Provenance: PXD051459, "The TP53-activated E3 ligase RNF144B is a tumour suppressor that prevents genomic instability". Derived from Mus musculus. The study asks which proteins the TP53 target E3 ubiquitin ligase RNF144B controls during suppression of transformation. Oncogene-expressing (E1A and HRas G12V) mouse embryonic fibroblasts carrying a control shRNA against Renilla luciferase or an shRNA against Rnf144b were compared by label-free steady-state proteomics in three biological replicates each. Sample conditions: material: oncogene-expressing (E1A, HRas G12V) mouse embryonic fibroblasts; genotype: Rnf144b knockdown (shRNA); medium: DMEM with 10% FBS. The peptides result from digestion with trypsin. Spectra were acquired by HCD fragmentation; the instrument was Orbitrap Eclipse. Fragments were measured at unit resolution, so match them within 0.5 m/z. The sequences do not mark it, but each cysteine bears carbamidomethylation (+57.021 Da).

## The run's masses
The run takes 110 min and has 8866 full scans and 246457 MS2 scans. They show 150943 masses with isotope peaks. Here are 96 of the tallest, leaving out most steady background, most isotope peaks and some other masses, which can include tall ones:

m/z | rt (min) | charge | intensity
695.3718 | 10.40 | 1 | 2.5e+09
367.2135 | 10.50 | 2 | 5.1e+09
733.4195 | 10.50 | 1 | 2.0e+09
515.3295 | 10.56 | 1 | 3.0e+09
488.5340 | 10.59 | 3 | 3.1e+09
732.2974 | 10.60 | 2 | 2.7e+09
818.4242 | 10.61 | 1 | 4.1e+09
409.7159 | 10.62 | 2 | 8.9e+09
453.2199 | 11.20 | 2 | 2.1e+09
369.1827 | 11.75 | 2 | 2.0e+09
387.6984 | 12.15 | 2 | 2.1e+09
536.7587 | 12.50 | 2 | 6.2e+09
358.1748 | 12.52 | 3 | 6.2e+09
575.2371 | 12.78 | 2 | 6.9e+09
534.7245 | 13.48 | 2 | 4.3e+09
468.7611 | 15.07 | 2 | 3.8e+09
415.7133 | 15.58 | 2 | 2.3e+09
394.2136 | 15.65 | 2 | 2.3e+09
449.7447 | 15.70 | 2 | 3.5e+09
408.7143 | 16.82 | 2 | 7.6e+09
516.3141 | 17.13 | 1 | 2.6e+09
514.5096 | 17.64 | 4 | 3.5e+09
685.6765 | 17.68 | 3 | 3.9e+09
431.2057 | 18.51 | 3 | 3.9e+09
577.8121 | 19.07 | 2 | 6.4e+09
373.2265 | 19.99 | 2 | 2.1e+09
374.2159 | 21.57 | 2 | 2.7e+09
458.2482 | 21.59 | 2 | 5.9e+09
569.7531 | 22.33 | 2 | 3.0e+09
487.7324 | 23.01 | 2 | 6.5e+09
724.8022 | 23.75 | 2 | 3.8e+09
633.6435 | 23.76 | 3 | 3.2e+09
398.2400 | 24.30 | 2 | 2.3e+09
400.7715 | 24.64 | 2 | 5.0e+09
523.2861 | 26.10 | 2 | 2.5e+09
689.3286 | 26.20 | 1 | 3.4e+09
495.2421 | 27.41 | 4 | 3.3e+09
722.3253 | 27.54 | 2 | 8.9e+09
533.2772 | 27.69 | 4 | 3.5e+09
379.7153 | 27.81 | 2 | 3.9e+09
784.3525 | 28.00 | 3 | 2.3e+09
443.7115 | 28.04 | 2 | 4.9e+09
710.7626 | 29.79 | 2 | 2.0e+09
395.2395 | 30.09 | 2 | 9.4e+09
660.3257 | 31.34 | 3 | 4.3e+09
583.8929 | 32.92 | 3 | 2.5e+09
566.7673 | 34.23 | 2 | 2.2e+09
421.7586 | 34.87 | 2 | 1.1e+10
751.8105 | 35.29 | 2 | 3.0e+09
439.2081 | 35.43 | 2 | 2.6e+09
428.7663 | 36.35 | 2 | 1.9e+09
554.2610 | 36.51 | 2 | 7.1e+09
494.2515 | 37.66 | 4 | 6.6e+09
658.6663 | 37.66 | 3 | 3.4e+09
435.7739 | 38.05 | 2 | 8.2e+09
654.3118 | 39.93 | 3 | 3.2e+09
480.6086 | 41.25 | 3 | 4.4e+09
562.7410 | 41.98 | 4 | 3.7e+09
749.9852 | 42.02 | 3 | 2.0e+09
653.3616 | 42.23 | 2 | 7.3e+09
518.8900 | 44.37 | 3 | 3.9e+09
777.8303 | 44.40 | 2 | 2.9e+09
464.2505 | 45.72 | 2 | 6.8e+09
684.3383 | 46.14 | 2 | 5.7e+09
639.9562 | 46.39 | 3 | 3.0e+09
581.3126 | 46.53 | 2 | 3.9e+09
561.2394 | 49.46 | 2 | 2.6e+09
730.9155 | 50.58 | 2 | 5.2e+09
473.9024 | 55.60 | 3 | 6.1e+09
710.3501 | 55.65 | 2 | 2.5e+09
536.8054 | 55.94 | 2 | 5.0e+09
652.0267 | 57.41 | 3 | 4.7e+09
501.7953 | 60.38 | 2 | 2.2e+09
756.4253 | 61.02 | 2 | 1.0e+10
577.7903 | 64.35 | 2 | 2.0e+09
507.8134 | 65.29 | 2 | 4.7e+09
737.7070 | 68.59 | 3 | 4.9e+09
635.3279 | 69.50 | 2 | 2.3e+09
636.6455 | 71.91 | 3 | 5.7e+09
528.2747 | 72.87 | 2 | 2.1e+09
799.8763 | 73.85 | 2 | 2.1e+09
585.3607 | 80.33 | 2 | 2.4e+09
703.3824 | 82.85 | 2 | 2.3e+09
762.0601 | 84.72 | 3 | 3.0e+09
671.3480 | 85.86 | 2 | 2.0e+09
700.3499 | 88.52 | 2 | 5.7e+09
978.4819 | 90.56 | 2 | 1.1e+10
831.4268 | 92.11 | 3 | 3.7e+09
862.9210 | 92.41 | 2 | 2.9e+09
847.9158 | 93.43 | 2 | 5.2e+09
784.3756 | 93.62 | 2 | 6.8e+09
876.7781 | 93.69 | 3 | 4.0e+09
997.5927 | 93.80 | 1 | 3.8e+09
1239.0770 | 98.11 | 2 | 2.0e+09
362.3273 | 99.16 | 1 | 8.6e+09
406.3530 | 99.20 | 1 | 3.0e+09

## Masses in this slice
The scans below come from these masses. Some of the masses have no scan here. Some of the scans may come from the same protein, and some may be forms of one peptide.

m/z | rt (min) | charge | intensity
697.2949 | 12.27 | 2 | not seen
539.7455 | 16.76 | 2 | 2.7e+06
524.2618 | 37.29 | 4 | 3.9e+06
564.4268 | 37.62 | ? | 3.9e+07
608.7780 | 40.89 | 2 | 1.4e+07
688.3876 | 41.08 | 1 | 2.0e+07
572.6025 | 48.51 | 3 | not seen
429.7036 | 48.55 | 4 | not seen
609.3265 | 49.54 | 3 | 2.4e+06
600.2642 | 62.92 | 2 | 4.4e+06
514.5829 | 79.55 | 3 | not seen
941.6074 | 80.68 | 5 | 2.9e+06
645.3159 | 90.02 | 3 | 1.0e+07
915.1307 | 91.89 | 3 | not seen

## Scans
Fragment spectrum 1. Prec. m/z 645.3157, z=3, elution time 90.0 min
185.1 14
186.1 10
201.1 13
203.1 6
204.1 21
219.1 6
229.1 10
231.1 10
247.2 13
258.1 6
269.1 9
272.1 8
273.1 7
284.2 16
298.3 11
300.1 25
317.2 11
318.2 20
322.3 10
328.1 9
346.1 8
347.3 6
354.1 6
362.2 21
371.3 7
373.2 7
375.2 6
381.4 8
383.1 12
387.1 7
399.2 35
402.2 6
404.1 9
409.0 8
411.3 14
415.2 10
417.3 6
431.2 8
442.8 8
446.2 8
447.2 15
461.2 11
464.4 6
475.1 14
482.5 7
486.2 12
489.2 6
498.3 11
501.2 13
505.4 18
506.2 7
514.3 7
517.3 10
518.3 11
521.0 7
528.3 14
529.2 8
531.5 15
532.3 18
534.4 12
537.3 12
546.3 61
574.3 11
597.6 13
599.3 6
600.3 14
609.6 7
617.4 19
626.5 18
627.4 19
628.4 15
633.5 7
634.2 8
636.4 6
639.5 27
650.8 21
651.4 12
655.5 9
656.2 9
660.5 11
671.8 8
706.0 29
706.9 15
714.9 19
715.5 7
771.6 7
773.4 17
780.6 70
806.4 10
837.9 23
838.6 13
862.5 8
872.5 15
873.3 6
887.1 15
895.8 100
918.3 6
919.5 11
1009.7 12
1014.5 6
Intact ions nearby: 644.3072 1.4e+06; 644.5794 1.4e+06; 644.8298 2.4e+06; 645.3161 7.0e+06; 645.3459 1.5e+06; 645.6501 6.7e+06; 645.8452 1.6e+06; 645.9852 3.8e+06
Fragment ions:
| m/z | ion |
|---|---|
| 204.1 | y2 |
| 317.2 | y3 |
| 531.5 | y5 |
| 660.5 | y6 |
| 773.4 | y7 |
| 872.5 | y8 |
| 1009.7 | y9 |
| 505.4 | y9(2+) |
| 650.8 | y11(2+) |
| 714.9 | y12(2+) |
| 780.6 | y13(2+) |
| 837.9 | y14(2+) |
| 895.8 | y15(2+) |
| 375.2 | b4 |
| 634.2 | b6 |
| 399.2 | b7(2+) |
| 514.3 | y5-NH3 |
| 489.2 | b5-NH3 |
| 639.5 | parent-H2O(3+) |
| 873.3 | y8 isotope |
Possible peptides:
  GSN(+0.98)DMQYQHVIETLIGK [99%]

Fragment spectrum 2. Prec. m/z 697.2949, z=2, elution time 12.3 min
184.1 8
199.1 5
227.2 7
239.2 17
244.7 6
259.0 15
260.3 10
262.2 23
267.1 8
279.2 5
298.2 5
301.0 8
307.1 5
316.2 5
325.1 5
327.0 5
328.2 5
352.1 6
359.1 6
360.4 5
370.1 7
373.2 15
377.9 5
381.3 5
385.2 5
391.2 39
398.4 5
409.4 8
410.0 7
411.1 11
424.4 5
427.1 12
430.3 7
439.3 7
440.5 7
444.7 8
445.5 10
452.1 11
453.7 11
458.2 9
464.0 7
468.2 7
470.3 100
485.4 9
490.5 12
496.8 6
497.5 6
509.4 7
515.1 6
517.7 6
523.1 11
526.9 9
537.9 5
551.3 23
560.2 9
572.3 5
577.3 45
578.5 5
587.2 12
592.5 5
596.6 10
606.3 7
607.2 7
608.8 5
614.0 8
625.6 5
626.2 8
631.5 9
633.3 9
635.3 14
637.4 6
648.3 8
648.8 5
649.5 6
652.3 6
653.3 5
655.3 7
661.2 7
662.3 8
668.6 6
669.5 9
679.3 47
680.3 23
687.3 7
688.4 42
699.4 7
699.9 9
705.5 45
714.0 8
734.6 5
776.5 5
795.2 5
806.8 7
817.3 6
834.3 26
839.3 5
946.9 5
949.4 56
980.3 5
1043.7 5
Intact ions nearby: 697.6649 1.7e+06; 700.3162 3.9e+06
Fragment ions:
| m/z | ion |
|---|---|
| 262.2 | y2 |
| 391.2 | y3 |
| 490.5 | y4 |
| 577.3 | y5 |
| 705.5 | y6 |
| 834.3 | y7 |
| 949.4 | y8 |
| 259.0 | b4 |
| 316.2 | b5 |
| 560.2 | b7 |
| 373.2 | y3-H2O |
| 687.3 | y6-H2O |
| 184.1 | b3-H2O |
| 298.2 | b5-H2O |
| 427.1 | b6-H2O |
| 688.4 | parent-H2O(2+) |
| 578.5 | y5 isotope |
Possible peptides:
  GSGGGEDEQSVESR [99%]

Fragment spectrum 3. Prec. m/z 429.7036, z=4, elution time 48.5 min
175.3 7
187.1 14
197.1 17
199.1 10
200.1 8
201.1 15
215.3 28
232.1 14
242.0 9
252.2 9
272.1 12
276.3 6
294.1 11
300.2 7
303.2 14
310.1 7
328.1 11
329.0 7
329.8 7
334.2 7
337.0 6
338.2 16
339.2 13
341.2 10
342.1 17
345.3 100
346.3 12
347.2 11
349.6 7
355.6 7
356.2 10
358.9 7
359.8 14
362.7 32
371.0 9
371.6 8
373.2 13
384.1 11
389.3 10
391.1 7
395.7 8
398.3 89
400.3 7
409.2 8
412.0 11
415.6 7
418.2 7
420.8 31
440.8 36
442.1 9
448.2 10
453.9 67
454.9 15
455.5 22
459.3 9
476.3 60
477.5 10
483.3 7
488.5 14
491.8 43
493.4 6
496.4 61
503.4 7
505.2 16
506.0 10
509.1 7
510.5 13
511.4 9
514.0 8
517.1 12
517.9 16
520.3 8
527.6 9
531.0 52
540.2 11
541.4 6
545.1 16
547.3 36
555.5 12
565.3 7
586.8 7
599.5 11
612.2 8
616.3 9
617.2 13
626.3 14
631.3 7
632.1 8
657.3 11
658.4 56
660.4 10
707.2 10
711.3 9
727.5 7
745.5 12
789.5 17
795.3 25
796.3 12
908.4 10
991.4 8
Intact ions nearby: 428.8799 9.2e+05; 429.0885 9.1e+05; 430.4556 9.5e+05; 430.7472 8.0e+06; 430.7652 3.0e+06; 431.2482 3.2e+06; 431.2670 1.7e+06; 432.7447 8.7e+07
Fragment ions:
| m/z | ion |
|---|---|
| 175.3 | y1 |
| 345.3 | y3 |
| 476.3 | y4 |
| 547.3 | y5 |
| 252.2 | b2 |
| 520.3 | b4 |
| 334.2 | b5(2+) |
| 362.7 | b6(2+) |
| 795.3 | b7 |
| 398.3 | b7(2+) |
| 908.4 | b8 |
| 505.2 | b9(2+) |
| 991.4 | b9-H2O |
| 496.4 | b9-H2O(2+) or y9(2+) |
| 707.2 | y6 or b6-NH3 |
| 477.5 | y4 isotope |
| 796.3 | b7 isotope |
Possible peptides:
  NHMHFGAITCAMGIR [99%]

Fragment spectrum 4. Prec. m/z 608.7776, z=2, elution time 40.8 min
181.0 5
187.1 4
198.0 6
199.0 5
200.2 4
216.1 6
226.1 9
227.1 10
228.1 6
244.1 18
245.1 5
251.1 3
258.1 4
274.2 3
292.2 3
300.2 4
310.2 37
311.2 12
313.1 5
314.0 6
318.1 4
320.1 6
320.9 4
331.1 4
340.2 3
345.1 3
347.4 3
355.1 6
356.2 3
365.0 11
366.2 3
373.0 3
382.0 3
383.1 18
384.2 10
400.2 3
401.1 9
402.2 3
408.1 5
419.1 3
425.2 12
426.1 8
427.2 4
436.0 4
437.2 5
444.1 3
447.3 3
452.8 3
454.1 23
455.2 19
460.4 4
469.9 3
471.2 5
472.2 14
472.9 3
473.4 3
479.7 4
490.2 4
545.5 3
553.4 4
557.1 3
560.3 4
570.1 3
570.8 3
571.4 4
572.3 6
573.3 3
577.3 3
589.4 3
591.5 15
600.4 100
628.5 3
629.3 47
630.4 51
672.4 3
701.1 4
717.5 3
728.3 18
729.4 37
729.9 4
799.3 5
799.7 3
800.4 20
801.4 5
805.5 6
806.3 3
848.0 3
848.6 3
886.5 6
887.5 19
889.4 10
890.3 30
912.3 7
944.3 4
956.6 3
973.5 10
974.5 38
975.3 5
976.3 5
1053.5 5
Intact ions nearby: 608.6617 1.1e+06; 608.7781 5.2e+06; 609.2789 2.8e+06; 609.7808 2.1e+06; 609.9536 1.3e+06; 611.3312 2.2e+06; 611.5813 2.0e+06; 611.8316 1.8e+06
Fragment ions:
| m/z | ion |
|---|---|
| 310.2 | y2 |
| 425.2 | y3 |
| 572.3 | y4 |
| 629.3 | y5 |
| 728.3 | y6 |
| 365.0 | y6(2+) |
| 886.5 | y8 |
| 973.5 | y9 |
| 244.1 | b2 |
| 331.1 | b3 |
| 292.2 | y2-H2O |
| 408.1 | y3-NH3 |
| 226.1 | b2-H2O |
| 227.1 | b2-NH3 |
| 313.1 | b3-H2O |
| 314.0 | b3-NH3 |
| 401.1 | b4-NH3 |
| 471.2 | b5-H2O |
| 472.2 | b5-NH3 |
| 889.4 | b9-H2O |
| 890.3 | b9-NH3 |
| 216.1 | a2 |
| 402.2 | b4-NH3 isotope |
Possible peptides:
  QDSSAVGFDYK [99%]

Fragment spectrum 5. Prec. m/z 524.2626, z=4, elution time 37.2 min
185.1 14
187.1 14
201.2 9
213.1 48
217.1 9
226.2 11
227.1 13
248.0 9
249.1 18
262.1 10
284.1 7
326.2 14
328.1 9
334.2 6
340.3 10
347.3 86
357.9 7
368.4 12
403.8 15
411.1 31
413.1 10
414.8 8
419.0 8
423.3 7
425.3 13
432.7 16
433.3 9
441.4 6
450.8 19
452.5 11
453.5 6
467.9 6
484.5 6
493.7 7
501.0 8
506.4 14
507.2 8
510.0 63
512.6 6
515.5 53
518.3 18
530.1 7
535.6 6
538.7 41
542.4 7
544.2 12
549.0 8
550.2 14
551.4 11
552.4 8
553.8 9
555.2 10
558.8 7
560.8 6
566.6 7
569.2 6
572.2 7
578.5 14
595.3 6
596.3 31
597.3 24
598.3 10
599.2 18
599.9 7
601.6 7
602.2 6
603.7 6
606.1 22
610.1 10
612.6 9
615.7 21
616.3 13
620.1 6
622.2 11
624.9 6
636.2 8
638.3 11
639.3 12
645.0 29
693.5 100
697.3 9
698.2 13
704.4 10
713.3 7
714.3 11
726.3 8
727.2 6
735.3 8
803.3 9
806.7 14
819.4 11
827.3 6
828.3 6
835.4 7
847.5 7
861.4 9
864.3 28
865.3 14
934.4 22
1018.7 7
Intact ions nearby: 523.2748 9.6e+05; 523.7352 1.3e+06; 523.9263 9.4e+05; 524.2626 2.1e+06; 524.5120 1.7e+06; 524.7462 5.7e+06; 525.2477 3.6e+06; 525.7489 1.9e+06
Fragment ions:
| m/z | ion |
|---|---|
| 425.3 | y3 |
| 213.1 | y3(2+) |
| 596.3 | y6 |
| 693.5 | y7 |
| 347.3 | y7(2+) |
| 1018.7 | y10 |
| 510.0 | y10(2+) |
| 615.7 | y12(2+) |
| 411.1 | y12(3+) |
| 226.2 | b2 |
| 735.3 | b7 |
| 368.4 | b7(2+) |
| 864.3 | b8 |
| 432.7 | b8(2+) |
| 538.7 | b10(2+) |
| 645.0 | b12(2+) |
| 835.4 | b17(2+) |
| 865.3 | b8 isotope |
Possible peptides:
  PKPEPDAEPDPDLPGGGLHR [99%]

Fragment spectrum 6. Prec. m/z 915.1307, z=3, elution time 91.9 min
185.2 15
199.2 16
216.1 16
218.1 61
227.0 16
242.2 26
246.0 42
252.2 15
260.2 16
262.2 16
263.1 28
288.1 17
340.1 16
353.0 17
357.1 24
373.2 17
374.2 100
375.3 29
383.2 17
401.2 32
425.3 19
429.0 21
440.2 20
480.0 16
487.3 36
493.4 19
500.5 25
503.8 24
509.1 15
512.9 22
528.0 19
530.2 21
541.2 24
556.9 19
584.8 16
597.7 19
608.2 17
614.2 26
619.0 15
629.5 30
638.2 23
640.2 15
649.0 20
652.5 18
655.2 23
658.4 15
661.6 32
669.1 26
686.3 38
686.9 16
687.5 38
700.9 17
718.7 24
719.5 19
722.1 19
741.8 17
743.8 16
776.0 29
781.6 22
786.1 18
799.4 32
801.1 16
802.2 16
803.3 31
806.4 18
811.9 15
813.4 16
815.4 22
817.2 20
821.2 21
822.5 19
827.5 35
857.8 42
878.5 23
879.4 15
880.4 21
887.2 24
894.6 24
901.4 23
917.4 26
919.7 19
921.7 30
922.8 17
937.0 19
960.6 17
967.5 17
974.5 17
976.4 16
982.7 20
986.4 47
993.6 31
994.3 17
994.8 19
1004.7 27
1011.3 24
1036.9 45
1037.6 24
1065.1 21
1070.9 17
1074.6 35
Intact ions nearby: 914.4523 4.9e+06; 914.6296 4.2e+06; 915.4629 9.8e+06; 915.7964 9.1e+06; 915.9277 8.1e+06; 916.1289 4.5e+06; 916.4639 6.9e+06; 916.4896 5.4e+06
Fragment ions:
| m/z | ion |
|---|---|
| 288.1 | y2 |
| 401.2 | y3 |
| 500.5 | y4 |
| 629.5 | y5 |
| 686.3 | y6 |
| 799.4 | y7 |
| 993.6 | y9 |
| 661.6 | y13(2+) |
| 921.7 | y17(2+) |
| 986.4 | y18(2+) |
| 1036.9 | y19(2+) |
| 246.0 | b2 |
| 374.2 | b3 |
| 487.3 | b4 |
| 218.1 | a2 |
| 375.3 | b3 isotope |
Possible peptides:
  NMQLANTEEYIDGALSGHLGEVLIR [99%]

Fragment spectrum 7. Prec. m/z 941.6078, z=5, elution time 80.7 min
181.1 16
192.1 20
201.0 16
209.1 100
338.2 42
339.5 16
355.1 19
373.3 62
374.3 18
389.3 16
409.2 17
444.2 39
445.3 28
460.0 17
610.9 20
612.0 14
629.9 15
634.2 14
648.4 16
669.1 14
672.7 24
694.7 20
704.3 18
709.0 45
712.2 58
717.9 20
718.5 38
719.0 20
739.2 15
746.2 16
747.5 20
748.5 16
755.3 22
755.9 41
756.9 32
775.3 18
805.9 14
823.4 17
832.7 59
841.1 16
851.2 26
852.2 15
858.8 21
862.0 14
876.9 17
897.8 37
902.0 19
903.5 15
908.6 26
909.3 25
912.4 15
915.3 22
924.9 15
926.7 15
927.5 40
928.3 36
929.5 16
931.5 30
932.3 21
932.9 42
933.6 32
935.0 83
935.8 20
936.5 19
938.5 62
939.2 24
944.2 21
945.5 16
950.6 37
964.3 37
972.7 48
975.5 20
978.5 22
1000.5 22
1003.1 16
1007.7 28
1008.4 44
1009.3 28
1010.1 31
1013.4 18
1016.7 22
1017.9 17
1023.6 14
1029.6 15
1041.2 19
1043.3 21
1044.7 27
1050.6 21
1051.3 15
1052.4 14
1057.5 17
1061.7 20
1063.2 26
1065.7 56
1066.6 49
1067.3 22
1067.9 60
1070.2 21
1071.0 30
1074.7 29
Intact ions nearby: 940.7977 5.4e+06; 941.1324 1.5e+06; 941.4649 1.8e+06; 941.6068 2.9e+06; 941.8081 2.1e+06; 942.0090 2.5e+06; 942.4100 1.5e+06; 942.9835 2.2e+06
Fragment ions:
| m/z | ion |
|---|---|
| 373.3 | y3 |
| 444.2 | y4 |
| 747.5 | y7 |
| 933.6 | y9 |
| 209.1 | b2 |
| 338.2 | b3 |
| 409.2 | b4 |
| 610.9 | b10(2+) |
| 902.0 | b15(2+) |
| 950.6 | b16(2+) |
| 374.3 | y3 isotope |
Possible peptides:
  AHEAEMWEVHFHPSNPDHLFTCSEDGSLWHWDASTDAPEK via the M+1 peak [90%]

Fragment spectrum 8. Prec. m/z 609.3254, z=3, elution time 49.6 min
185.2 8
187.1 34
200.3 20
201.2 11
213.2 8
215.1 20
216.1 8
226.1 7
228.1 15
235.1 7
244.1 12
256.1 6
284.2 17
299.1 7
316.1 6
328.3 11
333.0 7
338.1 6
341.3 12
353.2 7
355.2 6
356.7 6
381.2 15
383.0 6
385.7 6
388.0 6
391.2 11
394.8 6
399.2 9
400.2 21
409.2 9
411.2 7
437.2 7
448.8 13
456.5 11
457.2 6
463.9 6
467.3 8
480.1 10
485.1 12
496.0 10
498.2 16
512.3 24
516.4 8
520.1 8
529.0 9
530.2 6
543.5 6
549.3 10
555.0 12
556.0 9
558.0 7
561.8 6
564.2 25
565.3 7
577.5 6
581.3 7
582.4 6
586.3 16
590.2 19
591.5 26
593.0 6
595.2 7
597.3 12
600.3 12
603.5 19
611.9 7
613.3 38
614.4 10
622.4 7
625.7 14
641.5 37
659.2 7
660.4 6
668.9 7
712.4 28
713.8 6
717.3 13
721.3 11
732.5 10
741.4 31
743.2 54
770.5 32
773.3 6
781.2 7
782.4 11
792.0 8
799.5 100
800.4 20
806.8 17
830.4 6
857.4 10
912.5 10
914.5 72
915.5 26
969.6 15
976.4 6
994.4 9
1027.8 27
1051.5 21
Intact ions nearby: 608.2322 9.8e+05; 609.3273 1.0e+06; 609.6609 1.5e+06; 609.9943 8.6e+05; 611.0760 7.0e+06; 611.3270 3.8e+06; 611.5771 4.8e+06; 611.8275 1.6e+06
Fragment ions:
| m/z | ion |
|---|---|
| 284.2 | y2 |
| 498.2 | y4 |
| 613.3 | y5 |
| 712.4 | y6 |
| 356.7 | y6(2+) |
| 799.5 | y7 |
| 400.2 | y7(2+) |
| 912.5 | y8 |
| 969.6 | y9 |
| 529.0 | y10(2+) |
| 399.2 | b3 |
| 200.3 | b3(2+) |
| 512.3 | b4 |
| 641.5 | b5 |
| 770.5 | b6 |
| 385.7 | b6(2+) |
| 857.4 | b7 |
| 914.5 | b8 |
| 381.2 | b3-H2O |
| 603.5 | parent-H2O(3+) |
| 614.4 | y5 isotope |
| 800.4 | y7 isotope |
| 915.5 | b8 isotope |
Possible peptides:
  RELLEESGLSVDTLHK [99%]

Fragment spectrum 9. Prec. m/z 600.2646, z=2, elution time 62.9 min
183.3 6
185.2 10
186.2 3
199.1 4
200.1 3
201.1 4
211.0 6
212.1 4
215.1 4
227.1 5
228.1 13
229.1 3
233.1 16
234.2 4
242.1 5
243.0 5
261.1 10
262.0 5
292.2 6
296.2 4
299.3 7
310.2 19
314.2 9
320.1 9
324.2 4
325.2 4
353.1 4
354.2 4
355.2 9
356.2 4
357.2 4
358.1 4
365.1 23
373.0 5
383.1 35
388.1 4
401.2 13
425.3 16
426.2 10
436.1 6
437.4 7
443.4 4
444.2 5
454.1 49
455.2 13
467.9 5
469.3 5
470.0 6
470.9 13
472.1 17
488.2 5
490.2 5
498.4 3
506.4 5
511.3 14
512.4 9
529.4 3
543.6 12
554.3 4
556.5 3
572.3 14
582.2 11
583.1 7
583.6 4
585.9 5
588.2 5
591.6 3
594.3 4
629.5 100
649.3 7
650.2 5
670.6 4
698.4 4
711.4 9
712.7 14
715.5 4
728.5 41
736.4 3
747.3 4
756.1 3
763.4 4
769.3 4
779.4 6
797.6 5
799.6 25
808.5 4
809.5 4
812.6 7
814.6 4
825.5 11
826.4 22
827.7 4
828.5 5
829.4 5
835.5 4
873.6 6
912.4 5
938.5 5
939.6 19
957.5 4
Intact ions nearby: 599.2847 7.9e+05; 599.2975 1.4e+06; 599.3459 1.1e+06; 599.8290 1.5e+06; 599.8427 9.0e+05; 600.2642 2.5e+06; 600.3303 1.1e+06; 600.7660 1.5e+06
Relative to scan 4, this peptide measures about 17.03 Da lighter. Recurring here: that scan's y2, y3, y4, y5, y6 and y6(2+). Moved by the same mass: that scan's b2 to 227.1, b3 to 314.2.
Fragment ions:
| m/z | ion |
|---|---|
| 310.2 | y2 |
| 425.3 | y3 |
| 572.3 | y4 |
| 629.5 | y5 |
| 728.5 | y6 |
| 365.1 | y6(2+) |
| 799.6 | y7 |
| 227.1 | b2 |
| 314.2 | b3 |
| 401.2 | b4 |
| 472.1 | b5 |
| 711.4 | y6-NH3 |
| 296.2 | b3-H2O |
| 383.1 | b4-H2O |
| 454.1 | b5-H2O |
| 199.1 | a2 |
Possible peptides:
  (-17.03)-QDSSAVGFDYK [99%]

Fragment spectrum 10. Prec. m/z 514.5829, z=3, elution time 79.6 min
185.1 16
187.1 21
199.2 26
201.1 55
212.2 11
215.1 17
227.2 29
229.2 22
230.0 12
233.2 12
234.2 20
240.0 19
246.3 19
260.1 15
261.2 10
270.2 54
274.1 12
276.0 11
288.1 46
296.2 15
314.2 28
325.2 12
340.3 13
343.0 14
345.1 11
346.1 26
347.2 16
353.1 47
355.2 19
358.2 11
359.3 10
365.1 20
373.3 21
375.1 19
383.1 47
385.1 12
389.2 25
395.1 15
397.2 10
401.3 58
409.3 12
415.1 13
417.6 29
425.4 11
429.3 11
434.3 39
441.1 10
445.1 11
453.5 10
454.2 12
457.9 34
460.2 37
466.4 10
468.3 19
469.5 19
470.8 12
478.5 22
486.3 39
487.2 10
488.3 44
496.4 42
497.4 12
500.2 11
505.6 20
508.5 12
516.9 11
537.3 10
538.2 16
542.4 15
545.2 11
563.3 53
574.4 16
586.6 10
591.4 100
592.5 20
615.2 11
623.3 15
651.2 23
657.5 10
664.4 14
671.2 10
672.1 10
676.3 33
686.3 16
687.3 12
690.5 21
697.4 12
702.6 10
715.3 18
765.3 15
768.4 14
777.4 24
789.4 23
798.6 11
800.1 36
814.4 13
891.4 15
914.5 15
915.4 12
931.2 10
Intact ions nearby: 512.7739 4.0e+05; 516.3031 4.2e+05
Fragment ions:
| m/z | ion |
|---|---|
| 246.3 | y2 |
| 345.1 | y3 |
| 460.2 | y4 |
| 591.4 | y5 |
| 690.5 | y6 |
| 777.4 | y7 |
| 891.4 | y8 |
| 274.1 | b2 |
| 488.3 | b4 |
| 651.2 | b5 |
| 765.3 | b6 |
| 383.1 | b6(2+) |
| 389.2 | b3 or y7(2+) |
| 592.5 | y5 isotope |
Possible peptides:
  ICDVYNSVMDVVK [99%]

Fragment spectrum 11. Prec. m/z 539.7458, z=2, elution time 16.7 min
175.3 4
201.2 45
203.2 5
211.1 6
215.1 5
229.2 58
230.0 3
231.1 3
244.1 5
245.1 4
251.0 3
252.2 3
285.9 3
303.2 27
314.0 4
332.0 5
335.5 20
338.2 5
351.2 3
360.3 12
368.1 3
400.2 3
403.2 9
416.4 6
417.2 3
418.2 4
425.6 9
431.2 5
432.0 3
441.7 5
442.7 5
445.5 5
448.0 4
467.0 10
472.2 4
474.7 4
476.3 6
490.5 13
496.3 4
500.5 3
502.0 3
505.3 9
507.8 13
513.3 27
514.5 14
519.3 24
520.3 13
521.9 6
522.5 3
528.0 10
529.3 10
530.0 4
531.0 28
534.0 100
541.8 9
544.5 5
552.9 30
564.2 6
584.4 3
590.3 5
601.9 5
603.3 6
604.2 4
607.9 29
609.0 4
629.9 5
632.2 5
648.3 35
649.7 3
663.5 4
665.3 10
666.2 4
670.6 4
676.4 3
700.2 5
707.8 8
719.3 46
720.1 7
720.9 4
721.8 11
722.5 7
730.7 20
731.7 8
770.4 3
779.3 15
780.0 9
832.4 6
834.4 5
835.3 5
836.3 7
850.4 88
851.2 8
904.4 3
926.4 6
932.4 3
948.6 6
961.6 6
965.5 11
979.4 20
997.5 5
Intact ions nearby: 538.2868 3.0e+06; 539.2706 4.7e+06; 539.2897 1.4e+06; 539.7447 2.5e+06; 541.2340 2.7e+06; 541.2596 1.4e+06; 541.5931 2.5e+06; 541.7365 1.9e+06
Fragment ions:
| m/z | ion |
|---|---|
| 175.3 | y1 |
| 303.2 | y2 |
| 418.2 | y3 |
| 519.3 | y4 |
| 648.3 | y5 |
| 719.3 | y6 |
| 850.4 | y7 |
| 425.6 | y7(2+) |
| 979.4 | y8 |
| 229.2 | b2 |
| 431.2 | b4 |
| 904.4 | b8 |
| 400.2 | y3-H2O |
| 832.4 | y7-H2O |
| 211.1 | b2-H2O |
| 201.2 | a2 |
| 403.2 | a4 |
| 360.3 | b3 or y6(2+) |
| 531.0 | parent-H2O(2+) |
| 720.1 | y6 isotope |
| 851.2 | y7 isotope |
Possible peptides:
  VEMAETDQR [99%]

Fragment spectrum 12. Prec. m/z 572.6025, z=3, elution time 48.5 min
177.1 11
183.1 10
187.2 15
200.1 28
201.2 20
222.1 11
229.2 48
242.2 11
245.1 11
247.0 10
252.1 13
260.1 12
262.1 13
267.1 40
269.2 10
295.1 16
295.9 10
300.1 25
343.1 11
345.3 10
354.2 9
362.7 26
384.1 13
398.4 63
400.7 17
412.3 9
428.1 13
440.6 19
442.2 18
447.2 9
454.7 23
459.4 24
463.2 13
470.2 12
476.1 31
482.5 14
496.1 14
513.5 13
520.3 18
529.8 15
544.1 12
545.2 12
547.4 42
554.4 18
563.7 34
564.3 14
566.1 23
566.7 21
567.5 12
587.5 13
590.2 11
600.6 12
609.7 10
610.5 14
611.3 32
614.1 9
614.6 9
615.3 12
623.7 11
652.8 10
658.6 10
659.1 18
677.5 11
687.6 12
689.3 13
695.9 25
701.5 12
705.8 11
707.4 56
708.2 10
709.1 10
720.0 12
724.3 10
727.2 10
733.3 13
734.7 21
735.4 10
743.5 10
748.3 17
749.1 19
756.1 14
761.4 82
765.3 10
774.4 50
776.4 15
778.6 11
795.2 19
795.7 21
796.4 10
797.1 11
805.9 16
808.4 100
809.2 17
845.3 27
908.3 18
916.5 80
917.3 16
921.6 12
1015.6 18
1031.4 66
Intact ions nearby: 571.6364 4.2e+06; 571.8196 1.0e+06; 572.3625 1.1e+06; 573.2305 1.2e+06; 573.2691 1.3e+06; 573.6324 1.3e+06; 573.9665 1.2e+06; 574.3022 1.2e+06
Same neutral mass as scan 3, at another charge and at about the same time. Recurring here: scan 3's b2, b4, b6(2+), b7(2+), y3, y4 and y5.
Fragment ions:
| m/z | ion |
|---|---|
| 345.3 | y3 |
| 476.1 | y4 |
| 547.4 | y5 |
| 707.4 | y6 |
| 808.4 | y7 |
| 252.1 | b2 |
| 520.3 | b4 |
| 724.3 | b6 |
| 362.7 | b6(2+) |
| 398.4 | b7(2+) |
| 454.7 | b8(2+) |
| 708.2 | y6 isotope |
| 809.2 | y7 isotope |
Possible peptides:
  NHMHFGAITCAMGIR [99%]

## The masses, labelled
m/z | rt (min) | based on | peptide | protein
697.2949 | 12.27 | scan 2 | GSGGGEDEQSVESR | Gpatch8
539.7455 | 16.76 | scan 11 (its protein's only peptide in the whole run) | VEMAETDQR | Usp47 (rests on one peptide)
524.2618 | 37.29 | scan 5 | PKPEPDAEPDPDLPGGGLHR | Znf593
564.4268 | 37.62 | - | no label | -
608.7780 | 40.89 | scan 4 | QDSSAVGFDYK | Cttn
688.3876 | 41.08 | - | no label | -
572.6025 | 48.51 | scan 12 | NHMHFGAITCAMGIR | Supt16h
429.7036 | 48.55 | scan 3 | NHMHFGAITCAMGIR | Supt16h
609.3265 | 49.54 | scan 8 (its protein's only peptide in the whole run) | RELLEESGLSVDTLHK | Nudt1 (rests on one peptide)
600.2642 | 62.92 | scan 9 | (-17.03)-QDSSAVGFDYK | Cttn
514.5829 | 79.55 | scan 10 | ICDVYNSVMDVVK | Supt16h
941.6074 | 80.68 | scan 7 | AHEAEMWEVHFHPSNPDHLFTCSEDGSLWHWDASTDAPEK via the M+1 peak | Nup43
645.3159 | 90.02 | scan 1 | GSN(+0.98)DMQYQHVIETLIGK | Cct5
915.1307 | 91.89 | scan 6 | NMQLANTEEYIDGALSGHLGEVLIR | Snrpf

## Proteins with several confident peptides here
- Scans 3, 10 and 12: 2 peptides of FACT complex subunit SPT16 (Supt16h, Q920B9). These scans cover residues 264-278 and 322-334 of its 1047 residues.